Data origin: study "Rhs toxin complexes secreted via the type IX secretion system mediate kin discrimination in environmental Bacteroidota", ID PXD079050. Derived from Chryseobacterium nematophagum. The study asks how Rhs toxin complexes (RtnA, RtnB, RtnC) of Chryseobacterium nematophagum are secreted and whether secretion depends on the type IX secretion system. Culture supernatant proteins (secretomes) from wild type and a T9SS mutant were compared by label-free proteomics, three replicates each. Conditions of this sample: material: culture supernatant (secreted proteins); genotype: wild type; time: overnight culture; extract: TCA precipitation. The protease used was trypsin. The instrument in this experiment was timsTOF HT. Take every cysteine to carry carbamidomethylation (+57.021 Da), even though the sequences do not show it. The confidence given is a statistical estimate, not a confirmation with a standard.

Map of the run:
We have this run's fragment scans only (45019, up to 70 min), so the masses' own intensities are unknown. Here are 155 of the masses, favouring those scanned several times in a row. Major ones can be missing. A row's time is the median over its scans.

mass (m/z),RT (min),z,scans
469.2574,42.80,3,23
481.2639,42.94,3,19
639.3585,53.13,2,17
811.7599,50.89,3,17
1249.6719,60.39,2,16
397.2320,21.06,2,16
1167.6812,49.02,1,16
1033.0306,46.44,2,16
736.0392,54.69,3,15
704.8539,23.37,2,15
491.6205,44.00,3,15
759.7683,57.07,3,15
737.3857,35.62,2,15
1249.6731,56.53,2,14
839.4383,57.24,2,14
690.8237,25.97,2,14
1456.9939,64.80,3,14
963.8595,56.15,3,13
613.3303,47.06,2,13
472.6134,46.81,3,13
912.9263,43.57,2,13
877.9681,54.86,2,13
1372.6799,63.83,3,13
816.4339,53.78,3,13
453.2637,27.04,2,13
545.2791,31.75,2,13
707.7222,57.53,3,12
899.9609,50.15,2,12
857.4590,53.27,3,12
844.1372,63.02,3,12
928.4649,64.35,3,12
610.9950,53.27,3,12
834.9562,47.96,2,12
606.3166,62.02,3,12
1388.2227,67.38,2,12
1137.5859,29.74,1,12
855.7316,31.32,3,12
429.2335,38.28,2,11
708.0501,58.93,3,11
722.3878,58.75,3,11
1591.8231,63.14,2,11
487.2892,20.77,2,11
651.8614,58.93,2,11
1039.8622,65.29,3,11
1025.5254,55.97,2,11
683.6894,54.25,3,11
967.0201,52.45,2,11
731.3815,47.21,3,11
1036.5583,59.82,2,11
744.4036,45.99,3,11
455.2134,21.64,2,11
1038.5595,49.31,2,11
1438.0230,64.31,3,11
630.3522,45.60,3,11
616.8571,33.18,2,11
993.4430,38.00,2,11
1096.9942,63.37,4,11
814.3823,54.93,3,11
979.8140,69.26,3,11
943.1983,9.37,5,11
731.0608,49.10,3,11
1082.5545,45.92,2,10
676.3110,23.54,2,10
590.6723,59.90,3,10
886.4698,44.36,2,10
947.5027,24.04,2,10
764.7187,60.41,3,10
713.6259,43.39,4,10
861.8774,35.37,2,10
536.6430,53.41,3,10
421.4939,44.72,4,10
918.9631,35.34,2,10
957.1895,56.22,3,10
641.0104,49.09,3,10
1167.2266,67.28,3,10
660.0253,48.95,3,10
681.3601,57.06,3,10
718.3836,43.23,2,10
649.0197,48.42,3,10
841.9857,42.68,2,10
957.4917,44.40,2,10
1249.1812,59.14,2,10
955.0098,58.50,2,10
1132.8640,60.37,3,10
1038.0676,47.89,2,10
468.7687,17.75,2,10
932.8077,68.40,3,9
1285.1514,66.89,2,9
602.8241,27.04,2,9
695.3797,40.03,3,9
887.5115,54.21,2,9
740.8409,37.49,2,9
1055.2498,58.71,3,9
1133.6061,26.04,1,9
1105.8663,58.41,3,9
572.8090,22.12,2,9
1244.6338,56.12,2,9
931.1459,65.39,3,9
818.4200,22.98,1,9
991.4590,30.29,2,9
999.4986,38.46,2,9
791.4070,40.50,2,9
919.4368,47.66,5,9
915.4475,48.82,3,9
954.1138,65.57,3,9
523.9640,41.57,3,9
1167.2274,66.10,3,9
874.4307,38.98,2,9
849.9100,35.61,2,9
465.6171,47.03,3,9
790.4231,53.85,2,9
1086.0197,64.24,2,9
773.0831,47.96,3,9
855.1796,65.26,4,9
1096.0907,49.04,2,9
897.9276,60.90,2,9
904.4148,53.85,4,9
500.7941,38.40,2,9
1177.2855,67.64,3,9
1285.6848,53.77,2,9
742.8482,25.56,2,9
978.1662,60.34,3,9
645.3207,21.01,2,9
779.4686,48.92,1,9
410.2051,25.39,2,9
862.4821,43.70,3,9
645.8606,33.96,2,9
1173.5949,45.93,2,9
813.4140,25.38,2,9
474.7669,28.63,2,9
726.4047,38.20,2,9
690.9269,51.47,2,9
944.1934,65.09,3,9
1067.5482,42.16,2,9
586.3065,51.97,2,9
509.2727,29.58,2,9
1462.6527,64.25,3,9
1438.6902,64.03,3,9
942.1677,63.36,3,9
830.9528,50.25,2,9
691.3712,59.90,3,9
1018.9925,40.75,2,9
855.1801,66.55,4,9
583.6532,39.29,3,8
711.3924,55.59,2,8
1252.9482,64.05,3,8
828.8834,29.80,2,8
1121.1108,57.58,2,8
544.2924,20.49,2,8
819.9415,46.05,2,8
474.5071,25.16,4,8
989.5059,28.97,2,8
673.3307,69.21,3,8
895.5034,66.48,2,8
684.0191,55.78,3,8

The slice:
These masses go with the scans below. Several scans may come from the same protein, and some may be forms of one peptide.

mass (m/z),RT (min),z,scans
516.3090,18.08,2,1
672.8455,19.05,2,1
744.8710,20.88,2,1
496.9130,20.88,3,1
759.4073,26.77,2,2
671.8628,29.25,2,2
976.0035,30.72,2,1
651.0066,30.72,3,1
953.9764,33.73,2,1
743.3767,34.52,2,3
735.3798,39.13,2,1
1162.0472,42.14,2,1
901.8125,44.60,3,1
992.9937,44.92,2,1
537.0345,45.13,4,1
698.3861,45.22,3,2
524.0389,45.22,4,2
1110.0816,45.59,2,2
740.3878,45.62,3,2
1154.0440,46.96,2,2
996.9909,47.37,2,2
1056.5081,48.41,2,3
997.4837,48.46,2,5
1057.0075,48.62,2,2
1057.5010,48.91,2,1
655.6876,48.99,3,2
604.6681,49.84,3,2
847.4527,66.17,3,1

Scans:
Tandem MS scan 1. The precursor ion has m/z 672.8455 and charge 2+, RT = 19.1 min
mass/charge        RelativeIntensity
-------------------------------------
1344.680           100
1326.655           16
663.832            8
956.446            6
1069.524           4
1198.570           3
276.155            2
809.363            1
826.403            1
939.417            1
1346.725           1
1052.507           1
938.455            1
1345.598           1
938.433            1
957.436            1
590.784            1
Peak assignments: 276.155 -> y2, 956.446 -> b8, 1069.524 -> b9, 1198.570 -> b10, 938.433 -> b8-H2O, 939.417 -> b8-NH3, 1052.507 -> b9-NH3, 590.784 -> b10-H2O^2, 663.832 -> prec-H2O^2, 1344.680 -> prec
Peptide candidates:
  QLERDNAELEK - good

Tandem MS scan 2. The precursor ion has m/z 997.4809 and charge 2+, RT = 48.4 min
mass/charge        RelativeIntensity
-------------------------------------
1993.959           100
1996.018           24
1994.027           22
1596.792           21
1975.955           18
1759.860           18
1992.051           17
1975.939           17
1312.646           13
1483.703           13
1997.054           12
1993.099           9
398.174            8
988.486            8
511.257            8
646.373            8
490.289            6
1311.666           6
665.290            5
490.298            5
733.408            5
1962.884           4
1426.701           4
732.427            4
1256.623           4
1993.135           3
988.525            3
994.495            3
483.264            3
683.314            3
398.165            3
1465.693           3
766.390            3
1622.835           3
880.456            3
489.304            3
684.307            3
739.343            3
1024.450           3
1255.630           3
Peak assignments: 490.289 -> y4, 646.373 -> y6, 733.408 -> y7, 1255.630 -> y11, 1312.646 -> y12, 1426.701 -> y13, 1483.703 -> y14, 1596.792 -> y15, 1759.860 -> y16, 398.174 -> b3, 511.257 -> b4, 739.343 -> b7, 1465.693 -> y14-H2O, 665.290 -> b6-NH3, 483.264 -> a4, 988.486 -> prec-H2O^2, 1993.959 -> prec, 1256.623 -> y11 isotope
Peptide candidates:
  YAYLGNGPYDFSGVTLQ[Deamidated]K - good

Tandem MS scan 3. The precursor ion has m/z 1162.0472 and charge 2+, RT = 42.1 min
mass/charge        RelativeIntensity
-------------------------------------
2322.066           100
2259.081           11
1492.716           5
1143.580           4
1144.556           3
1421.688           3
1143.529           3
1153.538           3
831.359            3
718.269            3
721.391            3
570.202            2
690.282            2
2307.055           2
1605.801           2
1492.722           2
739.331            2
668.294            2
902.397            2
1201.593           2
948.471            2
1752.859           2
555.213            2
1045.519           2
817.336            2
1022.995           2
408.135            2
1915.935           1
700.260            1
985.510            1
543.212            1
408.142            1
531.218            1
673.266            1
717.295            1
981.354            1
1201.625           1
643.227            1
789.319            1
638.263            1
Peak assignments: 721.391 -> y7, 1201.593 -> y12, 1421.688 -> y14, 1492.722 -> y15, 1605.801 -> y16, 1752.859 -> y17, 1915.935 -> y18, 1022.995 -> y19^2, 408.142 -> b3, 718.269 -> b5, 831.359 -> b6, 902.397 -> b7, 700.260 -> b5-H2O, 1153.538 -> prec-NH3^2
Peptide candidates:
  YDEYFLAGYSQGAHAAM[Oxidation]ATLK - good

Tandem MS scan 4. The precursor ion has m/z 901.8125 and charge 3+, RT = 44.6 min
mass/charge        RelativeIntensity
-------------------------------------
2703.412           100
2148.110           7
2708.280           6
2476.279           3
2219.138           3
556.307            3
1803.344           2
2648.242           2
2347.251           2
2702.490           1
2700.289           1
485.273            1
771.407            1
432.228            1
Peak assignments: 432.228 -> y4, 771.407 -> y7, 2148.110 -> y19, 2219.138 -> y20, 2347.251 -> y21, 2476.279 -> y22, 485.273 -> b4, 556.307 -> b5, 2703.412 -> prec
Peptide candidates:
  NIEKAPAIPYDYTSQIKPELPGMK - good

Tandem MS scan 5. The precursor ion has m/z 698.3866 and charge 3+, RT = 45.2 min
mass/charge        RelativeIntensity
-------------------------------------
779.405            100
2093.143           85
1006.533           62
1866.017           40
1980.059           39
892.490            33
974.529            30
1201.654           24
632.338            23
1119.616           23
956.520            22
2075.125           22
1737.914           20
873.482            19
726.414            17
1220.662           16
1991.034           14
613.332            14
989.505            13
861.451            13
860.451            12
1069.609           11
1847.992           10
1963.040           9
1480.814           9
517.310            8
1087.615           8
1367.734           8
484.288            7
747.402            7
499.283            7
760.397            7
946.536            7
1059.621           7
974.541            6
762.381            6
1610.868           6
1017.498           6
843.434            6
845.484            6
Peak assignments: 517.310 -> y4, 632.338 -> y5, 779.405 -> y6, 892.490 -> y7, 1006.533 -> y8, 1119.616 -> y9, 1220.662 -> y10, 1367.734 -> y11, 1480.814 -> y12, 1737.914 -> y14, 1866.017 -> y15, 1980.059 -> y16, 484.288 -> b4, 613.332 -> b5, 726.414 -> b6, 873.482 -> b7, 974.529 -> b8, 1087.615 -> b9, 1201.654 -> b10, 762.381 -> y6-NH3, 989.505 -> y8-NH3, 860.451 -> y14-H2O^2, 1847.992 -> y15-H2O, 1963.040 -> y16-NH3, 956.520 -> b8-H2O, 1069.609 -> b9-H2O, 845.484 -> a7, 946.536 -> a8, 1059.621 -> a9, 2093.143 -> prec
Peptide candidates:
  INKQELFTINIFDQNKK - firm

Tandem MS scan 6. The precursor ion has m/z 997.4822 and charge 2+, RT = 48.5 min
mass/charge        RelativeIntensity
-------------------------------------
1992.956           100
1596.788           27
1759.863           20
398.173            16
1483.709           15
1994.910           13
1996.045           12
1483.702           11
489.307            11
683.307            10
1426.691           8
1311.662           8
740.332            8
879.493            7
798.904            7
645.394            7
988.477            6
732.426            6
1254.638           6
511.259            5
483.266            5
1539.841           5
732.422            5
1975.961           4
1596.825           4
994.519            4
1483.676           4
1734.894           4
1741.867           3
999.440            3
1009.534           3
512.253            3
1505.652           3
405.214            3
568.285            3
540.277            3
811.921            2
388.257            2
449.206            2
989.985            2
The same precursor as scan 2 and at about the same time. A modification may sit on another residue here, which would move the fragments between the two sites. Recurring here: that scan's b3, b4, y13, y14, y15 and y16.
Peak assignments: 388.257 -> y3, 489.307 -> y4, 645.394 -> y6, 732.426 -> y7, 879.493 -> y8, 994.519 -> y9, 1254.638 -> y11, 1311.662 -> y12, 1426.691 -> y13, 1483.709 -> y14, 1596.788 -> y15, 798.904 -> y15^2, 1759.863 -> y16, 398.173 -> b3, 511.259 -> b4, 568.285 -> b5, 683.307 -> b6, 740.332 -> b7, 1505.652 -> b14, 1741.867 -> y16-H2O, 988.477 -> prec-H2O^2, 405.214 -> internal AYLG, 449.206 -> internal YLGN[Deamidated]
Peptide candidates:
  YAYLGN[Deamidated]GPYDFSGVTLQK - firm

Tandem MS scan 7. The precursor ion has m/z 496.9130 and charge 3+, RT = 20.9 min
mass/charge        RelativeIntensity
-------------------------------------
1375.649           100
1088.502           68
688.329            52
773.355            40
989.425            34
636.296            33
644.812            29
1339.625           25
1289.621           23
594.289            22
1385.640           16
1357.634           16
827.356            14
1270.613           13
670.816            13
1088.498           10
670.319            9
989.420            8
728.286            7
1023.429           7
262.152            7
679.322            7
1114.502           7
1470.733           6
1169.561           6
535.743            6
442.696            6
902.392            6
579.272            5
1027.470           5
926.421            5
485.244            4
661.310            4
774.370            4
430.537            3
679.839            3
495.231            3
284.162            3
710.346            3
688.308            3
Peak assignments: 262.152 -> y2, 579.272 -> y5, 636.296 -> y6, 773.355 -> y7, 902.392 -> y8, 989.425 -> y9, 1088.498 -> y10, 594.289 -> y11^2, 644.812 -> y12^2, 1375.649 -> y13, 688.329 -> y13^2, 442.696 -> y8-H2O^2, 535.743 -> y10-H2O^2, 1169.561 -> y11-H2O, 1270.613 -> y12-H2O, 1357.634 -> y13-H2O, 679.322 -> y13-H2O^2, 284.162 -> b3-H2O
Peptide candidates:
  LSTVVSEHGTTDSR - firm

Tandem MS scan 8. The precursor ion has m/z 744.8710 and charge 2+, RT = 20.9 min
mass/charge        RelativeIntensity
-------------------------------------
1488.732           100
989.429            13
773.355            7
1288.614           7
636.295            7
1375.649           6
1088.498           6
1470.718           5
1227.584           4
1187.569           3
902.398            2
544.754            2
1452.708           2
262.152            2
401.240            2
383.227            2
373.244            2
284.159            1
Same neutral mass as scan 7, at another charge and at about the same time. The peaks in common include scan 7's y2, y6, y7, y8, y9, y10 and y13.
Peak assignments: 262.152 -> y2, 636.295 -> y6, 773.355 -> y7, 902.398 -> y8, 989.429 -> y9, 1088.498 -> y10, 544.754 -> y10^2, 1187.569 -> y11, 1288.614 -> y12, 1375.649 -> y13, 401.240 -> b4, 1227.584 -> b12, 284.159 -> b3-H2O, 383.227 -> b4-H2O, 373.244 -> a4, 1488.732 -> prec
Peptide candidates:
  LSTVVSEHGTTDSR - firm

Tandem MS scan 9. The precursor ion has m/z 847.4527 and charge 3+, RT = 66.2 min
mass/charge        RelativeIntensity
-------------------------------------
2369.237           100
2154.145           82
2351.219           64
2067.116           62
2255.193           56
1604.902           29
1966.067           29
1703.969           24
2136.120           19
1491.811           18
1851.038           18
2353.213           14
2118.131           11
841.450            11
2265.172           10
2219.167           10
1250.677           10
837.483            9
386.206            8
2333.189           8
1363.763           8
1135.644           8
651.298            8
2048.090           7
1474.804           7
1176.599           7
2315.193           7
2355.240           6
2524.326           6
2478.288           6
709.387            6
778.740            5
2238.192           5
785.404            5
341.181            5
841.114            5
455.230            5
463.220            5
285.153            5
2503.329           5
Peak assignments: none
Peptide candidates: unidentified
Seems to contain ions of: AVNTSTDFVIQLDNAIKNSYVVK/3 at m/z 847.12, with 285.153 -> b3, 386.206 -> b4, 709.387 -> y6, 837.483 -> y7, 1135.644 -> y10, 1250.677 -> y11, 1363.763 -> y12, 1491.811 -> y13, 1604.902 -> y14, 1703.969 -> y15, 1851.038 -> y16, 1966.067 -> y17, 2067.116 -> y18, 2154.145 -> y19, 2255.193 -> y20, 2369.237 -> y21

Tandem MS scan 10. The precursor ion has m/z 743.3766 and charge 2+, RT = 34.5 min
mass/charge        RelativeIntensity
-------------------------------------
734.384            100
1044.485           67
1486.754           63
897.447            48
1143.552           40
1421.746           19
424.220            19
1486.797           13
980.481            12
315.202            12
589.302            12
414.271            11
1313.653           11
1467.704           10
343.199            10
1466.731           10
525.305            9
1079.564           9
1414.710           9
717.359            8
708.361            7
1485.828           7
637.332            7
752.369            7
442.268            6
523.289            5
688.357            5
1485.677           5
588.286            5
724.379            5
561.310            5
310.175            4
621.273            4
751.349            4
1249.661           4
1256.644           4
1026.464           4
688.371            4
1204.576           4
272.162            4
Peak assignments: 310.175 -> y2, 424.220 -> y3, 523.289 -> y4, 637.332 -> y5, 734.384 -> y6, 897.447 -> y7, 1044.485 -> y8, 1143.552 -> y9, 1256.644 -> y10, 1313.653 -> y11, 1414.710 -> y12, 343.199 -> b4, 442.268 -> b5, 589.302 -> b6, 752.369 -> b7, 717.359 -> y6-NH3, 980.481 -> y8-CH4SO, 1249.661 -> y11-CH4SO, 525.305 -> b6-CH4SO, 688.371 -> b7-CH4SO, 315.202 -> a4, 414.271 -> a5, 561.310 -> a6, 272.162 -> internal TGL
Peptide candidates:
  ATGLVM[Oxidation]YPNVNYK - firm

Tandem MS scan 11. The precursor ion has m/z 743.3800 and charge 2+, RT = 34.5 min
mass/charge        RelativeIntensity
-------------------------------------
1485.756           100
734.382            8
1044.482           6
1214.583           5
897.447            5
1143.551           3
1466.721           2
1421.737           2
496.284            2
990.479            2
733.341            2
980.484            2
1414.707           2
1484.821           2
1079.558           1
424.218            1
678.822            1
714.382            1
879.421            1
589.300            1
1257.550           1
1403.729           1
The same precursor as scan 10 and at about the same time. The peaks in common include scan 10's b6, y3, y6, y7, y8, y9 and y12.
Peak assignments: 424.218 -> y3, 734.382 -> y6, 897.447 -> y7, 1044.482 -> y8, 1143.551 -> y9, 1414.707 -> y12, 589.300 -> b6, 980.484 -> y8-CH4SO, 1079.558 -> y9-CH4SO
Peptide candidates:
  ATGLVM[Oxidation]YPNVNYK - firm

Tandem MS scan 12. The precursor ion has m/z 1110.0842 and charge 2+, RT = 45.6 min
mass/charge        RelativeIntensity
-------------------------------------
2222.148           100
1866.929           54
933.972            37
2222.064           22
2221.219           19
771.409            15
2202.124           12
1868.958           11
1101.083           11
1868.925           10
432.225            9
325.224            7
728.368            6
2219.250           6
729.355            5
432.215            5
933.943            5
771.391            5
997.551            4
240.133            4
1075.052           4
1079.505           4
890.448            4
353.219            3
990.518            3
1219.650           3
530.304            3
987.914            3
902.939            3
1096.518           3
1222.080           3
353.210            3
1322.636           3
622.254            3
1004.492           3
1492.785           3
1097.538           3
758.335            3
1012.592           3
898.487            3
Peak assignments: 432.225 -> y4, 771.409 -> y7, 1012.592 -> y9, 1866.929 -> y16, 933.972 -> y16^2, 990.518 -> y17^2, 240.133 -> b3, 353.219 -> b4, 728.368 -> b7, 1079.505 -> b10, 325.224 -> a4, 1101.083 -> prec-H2O^2
Peptide candidates:
  APAIPYDYTSQIKPELPGMK - good

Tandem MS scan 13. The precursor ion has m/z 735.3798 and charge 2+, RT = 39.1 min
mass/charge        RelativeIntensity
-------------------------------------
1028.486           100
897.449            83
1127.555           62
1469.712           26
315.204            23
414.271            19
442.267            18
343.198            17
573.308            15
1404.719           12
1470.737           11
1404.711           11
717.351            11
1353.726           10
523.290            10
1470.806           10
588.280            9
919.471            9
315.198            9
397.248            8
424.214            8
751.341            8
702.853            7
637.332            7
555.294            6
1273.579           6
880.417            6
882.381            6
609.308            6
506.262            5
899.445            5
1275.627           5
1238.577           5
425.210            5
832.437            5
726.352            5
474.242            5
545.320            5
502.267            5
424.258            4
Relative to scan 10, the neutral mass is about 15.99 Da lighter. Recurring here: that scan's b4, b5, y4, y5 and y7. Shifted by that mass: scan 10's b6 to 573.308, y8 to 1028.486, y9 to 1127.555.
Peak assignments: 523.290 -> y4, 637.332 -> y5, 897.449 -> y7, 1028.486 -> y8, 1127.555 -> y9, 343.198 -> b4, 442.267 -> b5, 573.308 -> b6, 506.262 -> y4-NH3, 717.351 -> y6-NH3, 880.417 -> y7-NH3, 424.258 -> b5-H2O, 555.294 -> b6-H2O, 315.204 -> a4, 414.271 -> a5, 588.280 -> internal PNVNY
Peptide candidates:
  ATGLVMYPNVNYK - firm

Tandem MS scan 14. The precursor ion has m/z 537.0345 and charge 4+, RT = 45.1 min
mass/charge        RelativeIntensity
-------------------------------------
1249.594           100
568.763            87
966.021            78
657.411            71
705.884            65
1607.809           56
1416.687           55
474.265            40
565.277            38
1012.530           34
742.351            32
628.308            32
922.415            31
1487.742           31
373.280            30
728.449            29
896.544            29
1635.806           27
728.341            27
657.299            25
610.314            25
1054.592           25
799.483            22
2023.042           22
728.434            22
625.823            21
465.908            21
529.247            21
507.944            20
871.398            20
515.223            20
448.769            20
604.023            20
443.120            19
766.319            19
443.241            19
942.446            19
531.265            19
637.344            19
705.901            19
Peak assignments: 373.280 -> y3, 657.411 -> y5, 728.449 -> y6, 799.483 -> y7, 896.544 -> y8, 448.769 -> y8^2, 966.021 -> y17^2, 515.223 -> b4, 628.308 -> b5, 742.351 -> b6, 871.398 -> b7, 942.446 -> b8, 568.763 -> b10^2, 1249.594 -> b11, 1635.806 -> b15, 1607.809 -> a15, 637.344 -> internal PAAFHL
Peptide candidates:
  DVYHLNEAHGLPAAFHLLK - firm

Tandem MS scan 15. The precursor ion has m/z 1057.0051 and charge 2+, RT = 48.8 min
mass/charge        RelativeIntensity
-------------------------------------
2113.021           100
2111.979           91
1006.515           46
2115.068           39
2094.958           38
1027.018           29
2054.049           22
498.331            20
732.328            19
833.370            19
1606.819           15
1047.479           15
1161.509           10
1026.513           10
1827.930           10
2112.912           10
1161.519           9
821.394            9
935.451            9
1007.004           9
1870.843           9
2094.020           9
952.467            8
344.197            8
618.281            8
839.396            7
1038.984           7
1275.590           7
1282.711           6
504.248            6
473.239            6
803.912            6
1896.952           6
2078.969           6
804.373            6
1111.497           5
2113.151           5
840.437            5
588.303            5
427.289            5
Peak assignments: 504.248 -> y4, 618.281 -> y5, 732.328 -> y6, 833.370 -> y7, 1047.479 -> y9, 1161.509 -> y10, 1870.843 -> y16, 839.396 -> b7, 952.467 -> b8, 473.239 -> b4-H2O, 821.394 -> b7-H2O, 935.451 -> b8-NH3
Peptide candidates:
  ELFTSNFINDVTNNQNN[Deamidated]K - speculative
  ELFTSNFINDVTNNQ[Deamidated]NNK - speculative
  ELFTSNFINDVTNNQN[Deamidated]NK - speculative
  ELFTSNFINDVTNN[Deamidated]QNNK - speculative

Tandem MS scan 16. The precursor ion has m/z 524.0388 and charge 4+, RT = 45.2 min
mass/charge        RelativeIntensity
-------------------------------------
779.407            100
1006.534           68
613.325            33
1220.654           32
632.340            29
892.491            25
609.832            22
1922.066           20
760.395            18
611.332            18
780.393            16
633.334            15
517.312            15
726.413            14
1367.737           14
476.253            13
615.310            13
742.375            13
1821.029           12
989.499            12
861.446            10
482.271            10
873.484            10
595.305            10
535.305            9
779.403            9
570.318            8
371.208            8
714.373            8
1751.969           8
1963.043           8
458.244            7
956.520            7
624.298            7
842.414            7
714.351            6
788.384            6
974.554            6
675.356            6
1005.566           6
The same neutral mass as scan 5, in a different charge state and at about the same time. Recurring here: that scan's b7, y4, y5, y6, y7, y8, y10 and y11.
Peak assignments: 517.312 -> y4, 632.340 -> y5, 779.403 -> y6, 892.491 -> y7, 1006.534 -> y8, 1220.654 -> y10, 1367.737 -> y11, 613.325 -> b5, 726.413 -> b6, 873.484 -> b7, 615.310 -> y5-NH3, 989.499 -> y8-NH3, 675.356 -> y11-H2O^2, 1963.043 -> y16-NH3, 956.520 -> b8-H2O, 535.305 -> b9-H2O^2, 780.393 -> b13-NH3^2, 476.253 -> internal FTIN
Peptide candidates:
  INKQELFTINIFDQNKK - firm

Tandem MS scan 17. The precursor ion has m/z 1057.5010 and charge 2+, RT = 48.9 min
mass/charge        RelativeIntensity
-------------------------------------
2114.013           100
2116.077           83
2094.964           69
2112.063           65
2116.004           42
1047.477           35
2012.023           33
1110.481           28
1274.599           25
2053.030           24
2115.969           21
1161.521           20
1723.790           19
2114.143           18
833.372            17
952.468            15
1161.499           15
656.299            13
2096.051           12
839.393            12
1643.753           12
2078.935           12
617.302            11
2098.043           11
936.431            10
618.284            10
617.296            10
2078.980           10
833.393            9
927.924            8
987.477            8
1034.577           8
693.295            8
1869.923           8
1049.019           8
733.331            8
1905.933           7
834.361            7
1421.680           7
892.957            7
Peak assignments: 617.302 -> y5, 833.372 -> y7, 1047.477 -> y9, 1161.521 -> y10, 1274.599 -> y11, 1421.680 -> y12, 1723.790 -> y15, 839.393 -> b7, 952.468 -> b8
Peptide candidates:
  ELFTSNFINDVTN[Deamidated]NQNNK at M+1 - good

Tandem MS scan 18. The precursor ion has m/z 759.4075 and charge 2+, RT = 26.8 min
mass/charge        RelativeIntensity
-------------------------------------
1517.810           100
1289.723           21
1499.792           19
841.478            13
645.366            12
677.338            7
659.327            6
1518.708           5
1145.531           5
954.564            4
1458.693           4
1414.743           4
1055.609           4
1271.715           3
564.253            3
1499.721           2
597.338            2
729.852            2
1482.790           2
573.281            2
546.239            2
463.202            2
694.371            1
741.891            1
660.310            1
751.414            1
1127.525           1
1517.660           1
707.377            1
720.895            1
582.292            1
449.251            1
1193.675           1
Peak assignments: 841.478 -> y7, 954.564 -> y8, 1055.609 -> y9, 1289.723 -> y11, 645.366 -> y11^2, 463.202 -> b4, 564.253 -> b5, 677.338 -> b6, 1145.531 -> b10, 1271.715 -> y11-H2O, 546.239 -> b5-H2O, 659.327 -> b6-H2O, 660.310 -> b6-NH3, 1127.525 -> b10-H2O, 1517.810 -> prec, 449.251 -> internal PHTI, 582.292 -> internal PQNEI
Peptide candidates:
  NNPHTIPQNEIIK - good

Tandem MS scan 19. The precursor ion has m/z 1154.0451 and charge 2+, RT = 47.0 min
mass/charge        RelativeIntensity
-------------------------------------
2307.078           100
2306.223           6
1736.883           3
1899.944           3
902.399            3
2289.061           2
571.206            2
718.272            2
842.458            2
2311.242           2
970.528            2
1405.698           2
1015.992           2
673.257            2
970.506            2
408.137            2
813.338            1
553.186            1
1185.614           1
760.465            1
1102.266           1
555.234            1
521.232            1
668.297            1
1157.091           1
Compared with scan 3, this peptide measures about 16.00 Da lighter. Shared peaks include that scan's b3, b5 and b7. Shifted by that mass: scan 3's y12 to 1185.614, y14 to 1405.698, y17 to 1736.883, y18 to 1899.944.
Peak assignments: 842.458 -> y8, 970.506 -> y10, 1185.614 -> y12, 1405.698 -> y14, 1736.883 -> y17, 1899.944 -> y18, 408.137 -> b3, 571.206 -> b4, 718.272 -> b5, 902.399 -> b7, 553.186 -> b4-H2O, 813.338 -> b6-H2O, 2307.078 -> prec
Peptide candidates:
  YDEYFLAGYSQGAHAAMATLK - good

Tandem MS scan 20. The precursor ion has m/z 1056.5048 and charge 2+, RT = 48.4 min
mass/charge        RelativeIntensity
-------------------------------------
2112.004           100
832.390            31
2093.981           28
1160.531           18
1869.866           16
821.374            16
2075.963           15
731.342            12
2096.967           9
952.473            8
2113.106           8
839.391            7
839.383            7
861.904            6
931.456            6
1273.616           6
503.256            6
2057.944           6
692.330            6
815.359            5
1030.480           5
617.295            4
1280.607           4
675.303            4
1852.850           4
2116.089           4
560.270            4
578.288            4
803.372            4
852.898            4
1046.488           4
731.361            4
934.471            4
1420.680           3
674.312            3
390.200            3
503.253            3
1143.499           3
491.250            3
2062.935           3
Peak assignments: 503.256 -> y4, 617.295 -> y5, 731.342 -> y6, 832.390 -> y7, 931.456 -> y8, 1046.488 -> y9, 1160.531 -> y10, 1273.616 -> y11, 1420.680 -> y12, 861.904 -> y15^2, 1869.866 -> y16, 390.200 -> b3, 491.250 -> b4, 578.288 -> b5, 692.330 -> b6, 839.391 -> b7, 952.473 -> b8, 1280.607 -> b11, 815.359 -> y7-NH3, 1143.499 -> y10-NH3, 852.898 -> y15-H2O^2, 1852.850 -> y16-NH3, 560.270 -> b5-H2O, 674.312 -> b6-H2O, 675.303 -> b6-NH3, 821.374 -> b7-H2O, 934.471 -> b8-H2O, 2112.004 -> prec
Peptide candidates:
  ELFTSNFINDVTNNQNNK - firm

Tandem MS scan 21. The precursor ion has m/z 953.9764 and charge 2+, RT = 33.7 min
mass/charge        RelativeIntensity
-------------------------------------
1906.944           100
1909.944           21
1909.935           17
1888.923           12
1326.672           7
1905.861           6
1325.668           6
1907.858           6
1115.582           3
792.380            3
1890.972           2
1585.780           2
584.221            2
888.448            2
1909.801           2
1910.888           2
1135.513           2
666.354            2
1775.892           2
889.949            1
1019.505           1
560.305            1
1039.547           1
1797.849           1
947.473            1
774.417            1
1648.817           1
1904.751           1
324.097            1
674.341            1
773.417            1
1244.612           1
Peak assignments: 560.305 -> y5, 674.341 -> y6, 773.417 -> y7, 888.448 -> y8, 1115.582 -> y11, 1244.612 -> y12, 792.380 -> b6, 1019.505 -> b9, 1906.944 -> prec
Peptide candidates:
  EKYIEEGGIDVNGLENK - good

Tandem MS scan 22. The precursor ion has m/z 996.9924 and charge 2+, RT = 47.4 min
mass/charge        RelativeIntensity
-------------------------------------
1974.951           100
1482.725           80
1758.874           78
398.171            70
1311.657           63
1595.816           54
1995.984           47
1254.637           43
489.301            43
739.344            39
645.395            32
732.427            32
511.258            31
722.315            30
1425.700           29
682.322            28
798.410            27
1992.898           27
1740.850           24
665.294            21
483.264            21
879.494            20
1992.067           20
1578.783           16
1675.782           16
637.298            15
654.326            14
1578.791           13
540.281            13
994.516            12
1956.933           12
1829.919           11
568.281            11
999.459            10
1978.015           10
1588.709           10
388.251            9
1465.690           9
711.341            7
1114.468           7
Compared with scan 2, this peptide measures about 0.98 Da lighter. Recurring here: scan 2's b3, b4 and b7. Shifted by that mass: scan 2's y4 to 489.301, y6 to 645.395, y7 to 732.427, y11 to 1254.637, y12 to 1311.657.
Peak assignments: 388.251 -> y3, 489.301 -> y4, 645.395 -> y6, 732.427 -> y7, 879.494 -> y8, 994.516 -> y9, 1254.637 -> y11, 1311.657 -> y12, 1425.700 -> y13, 1482.725 -> y14, 1595.816 -> y15, 798.410 -> y15^2, 1758.874 -> y16, 1829.919 -> y17, 398.171 -> b3, 511.258 -> b4, 568.281 -> b5, 682.322 -> b6, 739.344 -> b7, 999.459 -> b9, 1465.690 -> y14-NH3, 1578.783 -> y15-NH3, 1740.850 -> y16-H2O, 665.294 -> b6-NH3, 722.315 -> b7-NH3, 1588.709 -> b15-NH3, 483.264 -> a4, 540.281 -> a5, 654.326 -> a6
Peptide candidates:
  YAYLGNGPYDFSGVTLQK - firm

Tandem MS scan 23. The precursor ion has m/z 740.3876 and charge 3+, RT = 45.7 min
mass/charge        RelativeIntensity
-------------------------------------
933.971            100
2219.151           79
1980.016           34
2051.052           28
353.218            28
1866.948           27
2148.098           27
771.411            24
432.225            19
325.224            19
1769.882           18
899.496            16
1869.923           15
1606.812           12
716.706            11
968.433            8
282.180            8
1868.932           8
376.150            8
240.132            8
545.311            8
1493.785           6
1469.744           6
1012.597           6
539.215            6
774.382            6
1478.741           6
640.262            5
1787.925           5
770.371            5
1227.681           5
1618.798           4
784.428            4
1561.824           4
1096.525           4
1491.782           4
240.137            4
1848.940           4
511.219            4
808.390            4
The same neutral mass as scan 12, in a different charge state and at about the same time. Recurring here: that scan's b3, b4, y4, y7, y9, y16 and y16^2.
Peak assignments: 432.225 -> y4, 545.311 -> y5, 771.411 -> y7, 899.496 -> y8, 1012.597 -> y9, 1227.681 -> y11, 1491.782 -> y13, 1606.812 -> y14, 1769.882 -> y15, 1866.948 -> y16, 933.971 -> y16^2, 1980.016 -> y17, 2051.052 -> y18, 2148.098 -> y19, 716.706 -> y19^3, 240.132 -> b3, 353.218 -> b4, 1787.925 -> b16, 1848.940 -> y16-H2O, 325.224 -> a4, 2219.151 -> prec, 282.180 -> internal PAI, 376.150 -> internal PYD, 539.215 -> internal PYDY, 640.262 -> internal PYDYT
Peptide candidates:
  APAIPYDYTSQIKPELPGMK - firm

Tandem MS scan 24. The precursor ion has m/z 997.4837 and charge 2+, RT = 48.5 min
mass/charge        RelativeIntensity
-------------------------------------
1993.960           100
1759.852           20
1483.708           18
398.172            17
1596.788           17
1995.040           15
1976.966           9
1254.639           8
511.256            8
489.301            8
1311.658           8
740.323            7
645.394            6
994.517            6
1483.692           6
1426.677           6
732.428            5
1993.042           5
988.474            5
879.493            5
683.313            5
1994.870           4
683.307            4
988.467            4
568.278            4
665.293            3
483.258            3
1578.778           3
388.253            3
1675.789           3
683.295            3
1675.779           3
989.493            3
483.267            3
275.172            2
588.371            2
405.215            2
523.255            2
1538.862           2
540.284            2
The same precursor as scan 6 and at about the same time. Recurring here: scan 6's y8, y9, y11, y12, y13, y14, y15 and y16.
Peak assignments: 275.172 -> y2, 388.253 -> y3, 489.301 -> y4, 588.371 -> y5, 645.394 -> y6, 732.428 -> y7, 879.493 -> y8, 994.517 -> y9, 1254.639 -> y11, 1311.658 -> y12, 1426.677 -> y13, 1483.708 -> y14, 1596.788 -> y15, 1759.852 -> y16, 398.172 -> b3, 511.256 -> b4, 568.278 -> b5, 683.307 -> b6, 740.323 -> b7, 1578.778 -> y15-H2O, 665.293 -> b6-H2O, 483.258 -> a4, 540.284 -> a5, 988.474 -> prec-H2O^2, 1993.960 -> prec, 405.215 -> internal AYLG
Peptide candidates:
  YAYLGN[Deamidated]GPYDFSGVTLQK - firm

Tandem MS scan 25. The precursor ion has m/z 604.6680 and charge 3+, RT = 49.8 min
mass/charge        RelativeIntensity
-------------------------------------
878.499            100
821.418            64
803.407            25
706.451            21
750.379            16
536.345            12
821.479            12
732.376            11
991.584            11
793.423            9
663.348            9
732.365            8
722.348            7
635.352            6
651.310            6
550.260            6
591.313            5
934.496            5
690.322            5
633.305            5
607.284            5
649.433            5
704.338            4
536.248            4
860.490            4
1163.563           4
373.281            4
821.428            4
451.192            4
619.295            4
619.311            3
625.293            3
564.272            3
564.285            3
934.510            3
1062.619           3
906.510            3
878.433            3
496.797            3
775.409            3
Peak assignments: 373.281 -> y3, 536.345 -> y4, 649.433 -> y5, 706.451 -> y6, 821.479 -> y7, 878.499 -> y8, 991.584 -> y9, 1062.619 -> y10, 550.260 -> b5, 663.348 -> b6, 750.379 -> b7, 821.418 -> b8, 934.496 -> b9, 1163.563 -> b12, 860.490 -> y8-H2O, 732.365 -> b7-H2O, 803.407 -> b8-H2O, 635.352 -> a6, 793.423 -> a8, 906.510 -> a9, 451.192 -> internal PHTD, 651.310 -> internal PHTDLS
Peptide candidates:
  VPHTDLSALGDGIYLLK - firm

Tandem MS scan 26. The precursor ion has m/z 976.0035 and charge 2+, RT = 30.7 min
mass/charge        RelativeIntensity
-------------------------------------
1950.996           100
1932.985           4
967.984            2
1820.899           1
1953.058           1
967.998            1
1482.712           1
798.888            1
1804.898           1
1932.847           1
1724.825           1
Peak assignments: 1482.712 -> y12, 1724.825 -> y14, 1804.898 -> b15, 1820.899 -> y15-NH3, 1950.996 -> prec
Peptide candidates:
  IIEITDFNKNKNENMK - tentative

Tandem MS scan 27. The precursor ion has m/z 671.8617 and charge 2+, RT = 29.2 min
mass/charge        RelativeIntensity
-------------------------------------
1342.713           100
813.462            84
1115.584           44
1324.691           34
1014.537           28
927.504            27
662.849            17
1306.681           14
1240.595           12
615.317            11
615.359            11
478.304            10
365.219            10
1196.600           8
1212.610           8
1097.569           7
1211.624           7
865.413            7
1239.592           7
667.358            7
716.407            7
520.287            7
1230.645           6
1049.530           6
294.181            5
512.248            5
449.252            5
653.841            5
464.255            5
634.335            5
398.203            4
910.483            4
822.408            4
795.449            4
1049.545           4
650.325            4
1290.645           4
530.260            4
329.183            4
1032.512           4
Peak assignments: 294.181 -> y2, 365.219 -> y3, 478.304 -> y4, 615.359 -> y5, 716.407 -> y6, 813.462 -> y7, 927.504 -> y8, 464.255 -> y8^2, 1014.537 -> y9, 1115.584 -> y10, 615.317 -> y11^2, 329.183 -> b3, 530.260 -> b5, 865.413 -> b8, 1049.530 -> b10, 1196.600 -> b11, 795.449 -> y7-H2O, 910.483 -> y8-NH3, 1097.569 -> y10-H2O, 1211.624 -> y11-H2O, 1212.610 -> y11-NH3, 398.203 -> b4-H2O, 512.248 -> b5-H2O, 1032.512 -> b10-NH3, 662.849 -> prec-H2O^2, 1342.713 -> prec, 449.252 -> internal PTHL, 520.287 -> internal PTHLA, 667.358 -> internal PTHLAF
Peptide candidates:
  LNTSNPTHLAFK - firm

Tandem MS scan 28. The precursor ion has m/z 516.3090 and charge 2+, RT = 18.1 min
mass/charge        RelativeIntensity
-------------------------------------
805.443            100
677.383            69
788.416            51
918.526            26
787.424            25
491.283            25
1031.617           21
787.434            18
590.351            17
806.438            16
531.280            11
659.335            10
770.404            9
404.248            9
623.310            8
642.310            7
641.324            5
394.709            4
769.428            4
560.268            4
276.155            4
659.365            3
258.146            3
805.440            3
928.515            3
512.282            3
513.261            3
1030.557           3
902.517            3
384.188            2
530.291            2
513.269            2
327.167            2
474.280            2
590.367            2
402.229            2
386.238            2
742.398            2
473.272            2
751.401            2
Peak assignments: 276.155 -> y2, 404.248 -> y3, 491.283 -> y4, 590.351 -> y5, 677.383 -> y6, 805.443 -> y7, 918.526 -> y8, 258.146 -> y2-H2O, 386.238 -> y3-H2O, 473.272 -> y4-H2O, 787.434 -> y7-H2O, 788.416 -> y7-NH3, 394.709 -> y7-NH3^2, 1031.617 -> prec
Peptide candidates:
  LIQSVSKEK - firm

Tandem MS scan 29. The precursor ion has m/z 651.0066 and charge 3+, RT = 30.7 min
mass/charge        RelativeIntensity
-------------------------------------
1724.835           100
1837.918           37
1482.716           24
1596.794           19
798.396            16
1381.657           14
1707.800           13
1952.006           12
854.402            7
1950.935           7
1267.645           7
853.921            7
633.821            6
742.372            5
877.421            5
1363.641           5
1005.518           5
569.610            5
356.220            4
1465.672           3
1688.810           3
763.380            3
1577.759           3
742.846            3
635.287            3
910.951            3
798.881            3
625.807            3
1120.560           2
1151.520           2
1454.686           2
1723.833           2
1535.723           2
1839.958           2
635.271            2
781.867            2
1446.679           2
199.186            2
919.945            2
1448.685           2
Peak assignments: 635.287 -> y5, 763.380 -> y6, 877.421 -> y7, 1005.518 -> y8, 633.821 -> y10^2, 1381.657 -> y11, 1482.716 -> y12, 798.396 -> y13^2, 1724.835 -> y14, 1837.918 -> y15, 356.220 -> b3, 1363.641 -> y11-H2O, 1465.672 -> y12-NH3, 1707.800 -> y14-NH3, 853.921 -> y14-H2O^2, 854.402 -> y14-NH3^2, 910.951 -> y15-NH3^2
Peptide candidates:
  IIEITDFNKNKNENMK - firm

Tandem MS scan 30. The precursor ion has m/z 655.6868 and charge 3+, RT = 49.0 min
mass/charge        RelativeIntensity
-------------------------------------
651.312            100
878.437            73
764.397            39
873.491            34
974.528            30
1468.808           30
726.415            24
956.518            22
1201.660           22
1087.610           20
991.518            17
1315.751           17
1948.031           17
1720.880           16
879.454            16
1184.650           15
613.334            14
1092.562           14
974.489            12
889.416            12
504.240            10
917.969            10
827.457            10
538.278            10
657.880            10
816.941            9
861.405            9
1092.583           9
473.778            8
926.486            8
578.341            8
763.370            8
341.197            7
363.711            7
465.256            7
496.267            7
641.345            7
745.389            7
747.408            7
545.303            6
Compared with scan 16, this peptide measures about 128.09 Da lighter. Shared peaks include scan 16's b5, b6 and b7. Moved by the same mass: that scan's y5 to 504.240 (y4 here), y6 to 651.312 (y5 here), y7 to 764.397 (y6 here), y8 to 878.437 (y7 here), y10 to 1092.562 (y9 here).
Peak assignments: 504.240 -> y4, 651.312 -> y5, 764.397 -> y6, 878.437 -> y7, 991.518 -> y8, 496.267 -> y8^2, 1092.562 -> y9, 926.486 -> y15^2, 613.334 -> b5, 726.415 -> b6, 363.711 -> b6^2, 873.491 -> b7, 974.528 -> b8, 1087.610 -> b9, 1201.660 -> b10, 657.880 -> b11^2, 861.405 -> y7-NH3, 974.489 -> y8-NH3, 538.278 -> y9-NH3^2, 1720.880 -> y14-NH3, 917.969 -> y15-NH3^2, 956.518 -> b8-H2O, 1184.650 -> b10-NH3
Peptide candidates:
  INKQELFTINIFDQNK - firm

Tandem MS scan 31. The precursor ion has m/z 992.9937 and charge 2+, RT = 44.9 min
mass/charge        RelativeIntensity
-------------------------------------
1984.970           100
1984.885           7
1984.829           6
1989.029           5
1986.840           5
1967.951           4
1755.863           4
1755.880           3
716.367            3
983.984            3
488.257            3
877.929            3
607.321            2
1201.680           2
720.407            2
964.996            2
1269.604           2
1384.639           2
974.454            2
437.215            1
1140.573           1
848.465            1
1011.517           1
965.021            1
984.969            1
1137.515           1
Peak assignments: 437.215 -> y3, 607.321 -> y5, 720.407 -> y6, 848.465 -> y7, 1140.573 -> y9, 1269.604 -> y10, 1384.639 -> y11, 877.929 -> y14^2, 488.257 -> b4, 716.367 -> b6, 974.454 -> b8, 1137.515 -> b9, 983.984 -> prec-H2O^2, 1984.970 -> prec
Peptide candidates:
  VMKEIDEEYQLGLFDR - firm

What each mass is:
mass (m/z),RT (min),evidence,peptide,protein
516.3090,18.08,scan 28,LIQSVSKEK,T9SS C-terminal target domain-containing protein (A0A3M7LEH2)
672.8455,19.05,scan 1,QLERDNAELEK,-
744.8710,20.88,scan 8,LSTVVSEHGTTDSR,T9SS C-terminal target domain-containing protein (A0A3M7LEH2)
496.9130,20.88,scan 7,LSTVVSEHGTTDSR,T9SS C-terminal target domain-containing protein (A0A3M7LEH2)
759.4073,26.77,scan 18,NNPHTIPQNEIIK,T9SS C-terminal target domain-containing protein (A0A3M7LEH2)
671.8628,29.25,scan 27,LNTSNPTHLAFK,T9SS C-terminal target domain-containing protein (A0A3M7LEH2)
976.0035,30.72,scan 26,IIEITDFNKNKNENMK (uncertain),"T9SS C-terminal target domain-containing protein (A0A3M7LEH2), if the peptide is right"
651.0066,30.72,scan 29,IIEITDFNKNKNENMK,T9SS C-terminal target domain-containing protein (A0A3M7LEH2)
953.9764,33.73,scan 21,EKYIEEGGIDVNGLENK,T9SS C-terminal target domain-containing protein (A0A3M7LEH2)
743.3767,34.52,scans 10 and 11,ATGLVM[Oxidation]YPNVNYK,T9SS C-terminal target domain-containing protein (A0A3M7LEH2)
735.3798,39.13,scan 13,ATGLVMYPNVNYK,T9SS C-terminal target domain-containing protein (A0A3M7LEH2)
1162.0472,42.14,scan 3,YDEYFLAGYSQGAHAAM[Oxidation]ATLK,T9SS C-terminal target domain-containing protein (A0A3M7LEH2)
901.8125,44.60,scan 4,NIEKAPAIPYDYTSQIKPELPGMK,T9SS C-terminal target domain-containing protein (A0A3M7LEH2)
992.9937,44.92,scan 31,VMKEIDEEYQLGLFDR,ABC transporter ATPase (A0A3M7LET6)
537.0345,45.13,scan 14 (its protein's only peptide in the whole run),DVYHLNEAHGLPAAFHLLK,glgP (rests on one peptide)
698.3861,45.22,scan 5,INKQELFTINIFDQNKK,T9SS C-terminal target domain-containing protein (A0A3M7LEH2)
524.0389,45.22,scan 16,INKQELFTINIFDQNKK,T9SS C-terminal target domain-containing protein (A0A3M7LEH2)
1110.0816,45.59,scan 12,APAIPYDYTSQIKPELPGMK,T9SS C-terminal target domain-containing protein (A0A3M7LEH2)
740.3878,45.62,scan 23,APAIPYDYTSQIKPELPGMK,T9SS C-terminal target domain-containing protein (A0A3M7LEH2)
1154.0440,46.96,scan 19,YDEYFLAGYSQGAHAAMATLK,T9SS C-terminal target domain-containing protein (A0A3M7LEH2)
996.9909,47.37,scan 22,YAYLGNGPYDFSGVTLQK,T9SS C-terminal target domain-containing protein (A0A3M7LEH2)
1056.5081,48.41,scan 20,ELFTSNFINDVTNNQNNK,T9SS C-terminal target domain-containing protein (A0A3M7LEH2)
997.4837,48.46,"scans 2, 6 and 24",YAYLGN[Deamidated]GPYDFSGVTLQK,T9SS C-terminal target domain-containing protein (A0A3M7LEH2)
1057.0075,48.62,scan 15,ELFTSNFINDVTNNQNN[Deamidated]K (site uncertain),T9SS C-terminal target domain-containing protein (A0A3M7LEH2)
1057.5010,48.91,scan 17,ELFTSNFINDVTN[Deamidated]NQNNK at M+1,T9SS C-terminal target domain-containing protein (A0A3M7LEH2)
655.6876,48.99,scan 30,INKQELFTINIFDQNK,T9SS C-terminal target domain-containing protein (A0A3M7LEH2)
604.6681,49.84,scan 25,VPHTDLSALGDGIYLLK,T9SS C-terminal target domain-containing protein (A0A3M7LEH2)
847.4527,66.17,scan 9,no label,-

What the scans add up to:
- Scans 2, 3, 4, 5, 6, 7, 8, 10, 11, 12, 13, 15, 16, 17, 18, 19, 20, 21, 22, 23, 24, 25, 27, 28, 29 and 30: 15 peptides of T9SS C-terminal target domain-containing protein (D1632_09960, A0A3M7LEH2). These scans cover residues 84-110, 184-204, 206-235, 300-317, 417-473, 488-500 and 511-551 of its 651 residues. Scan 26 may belong here too.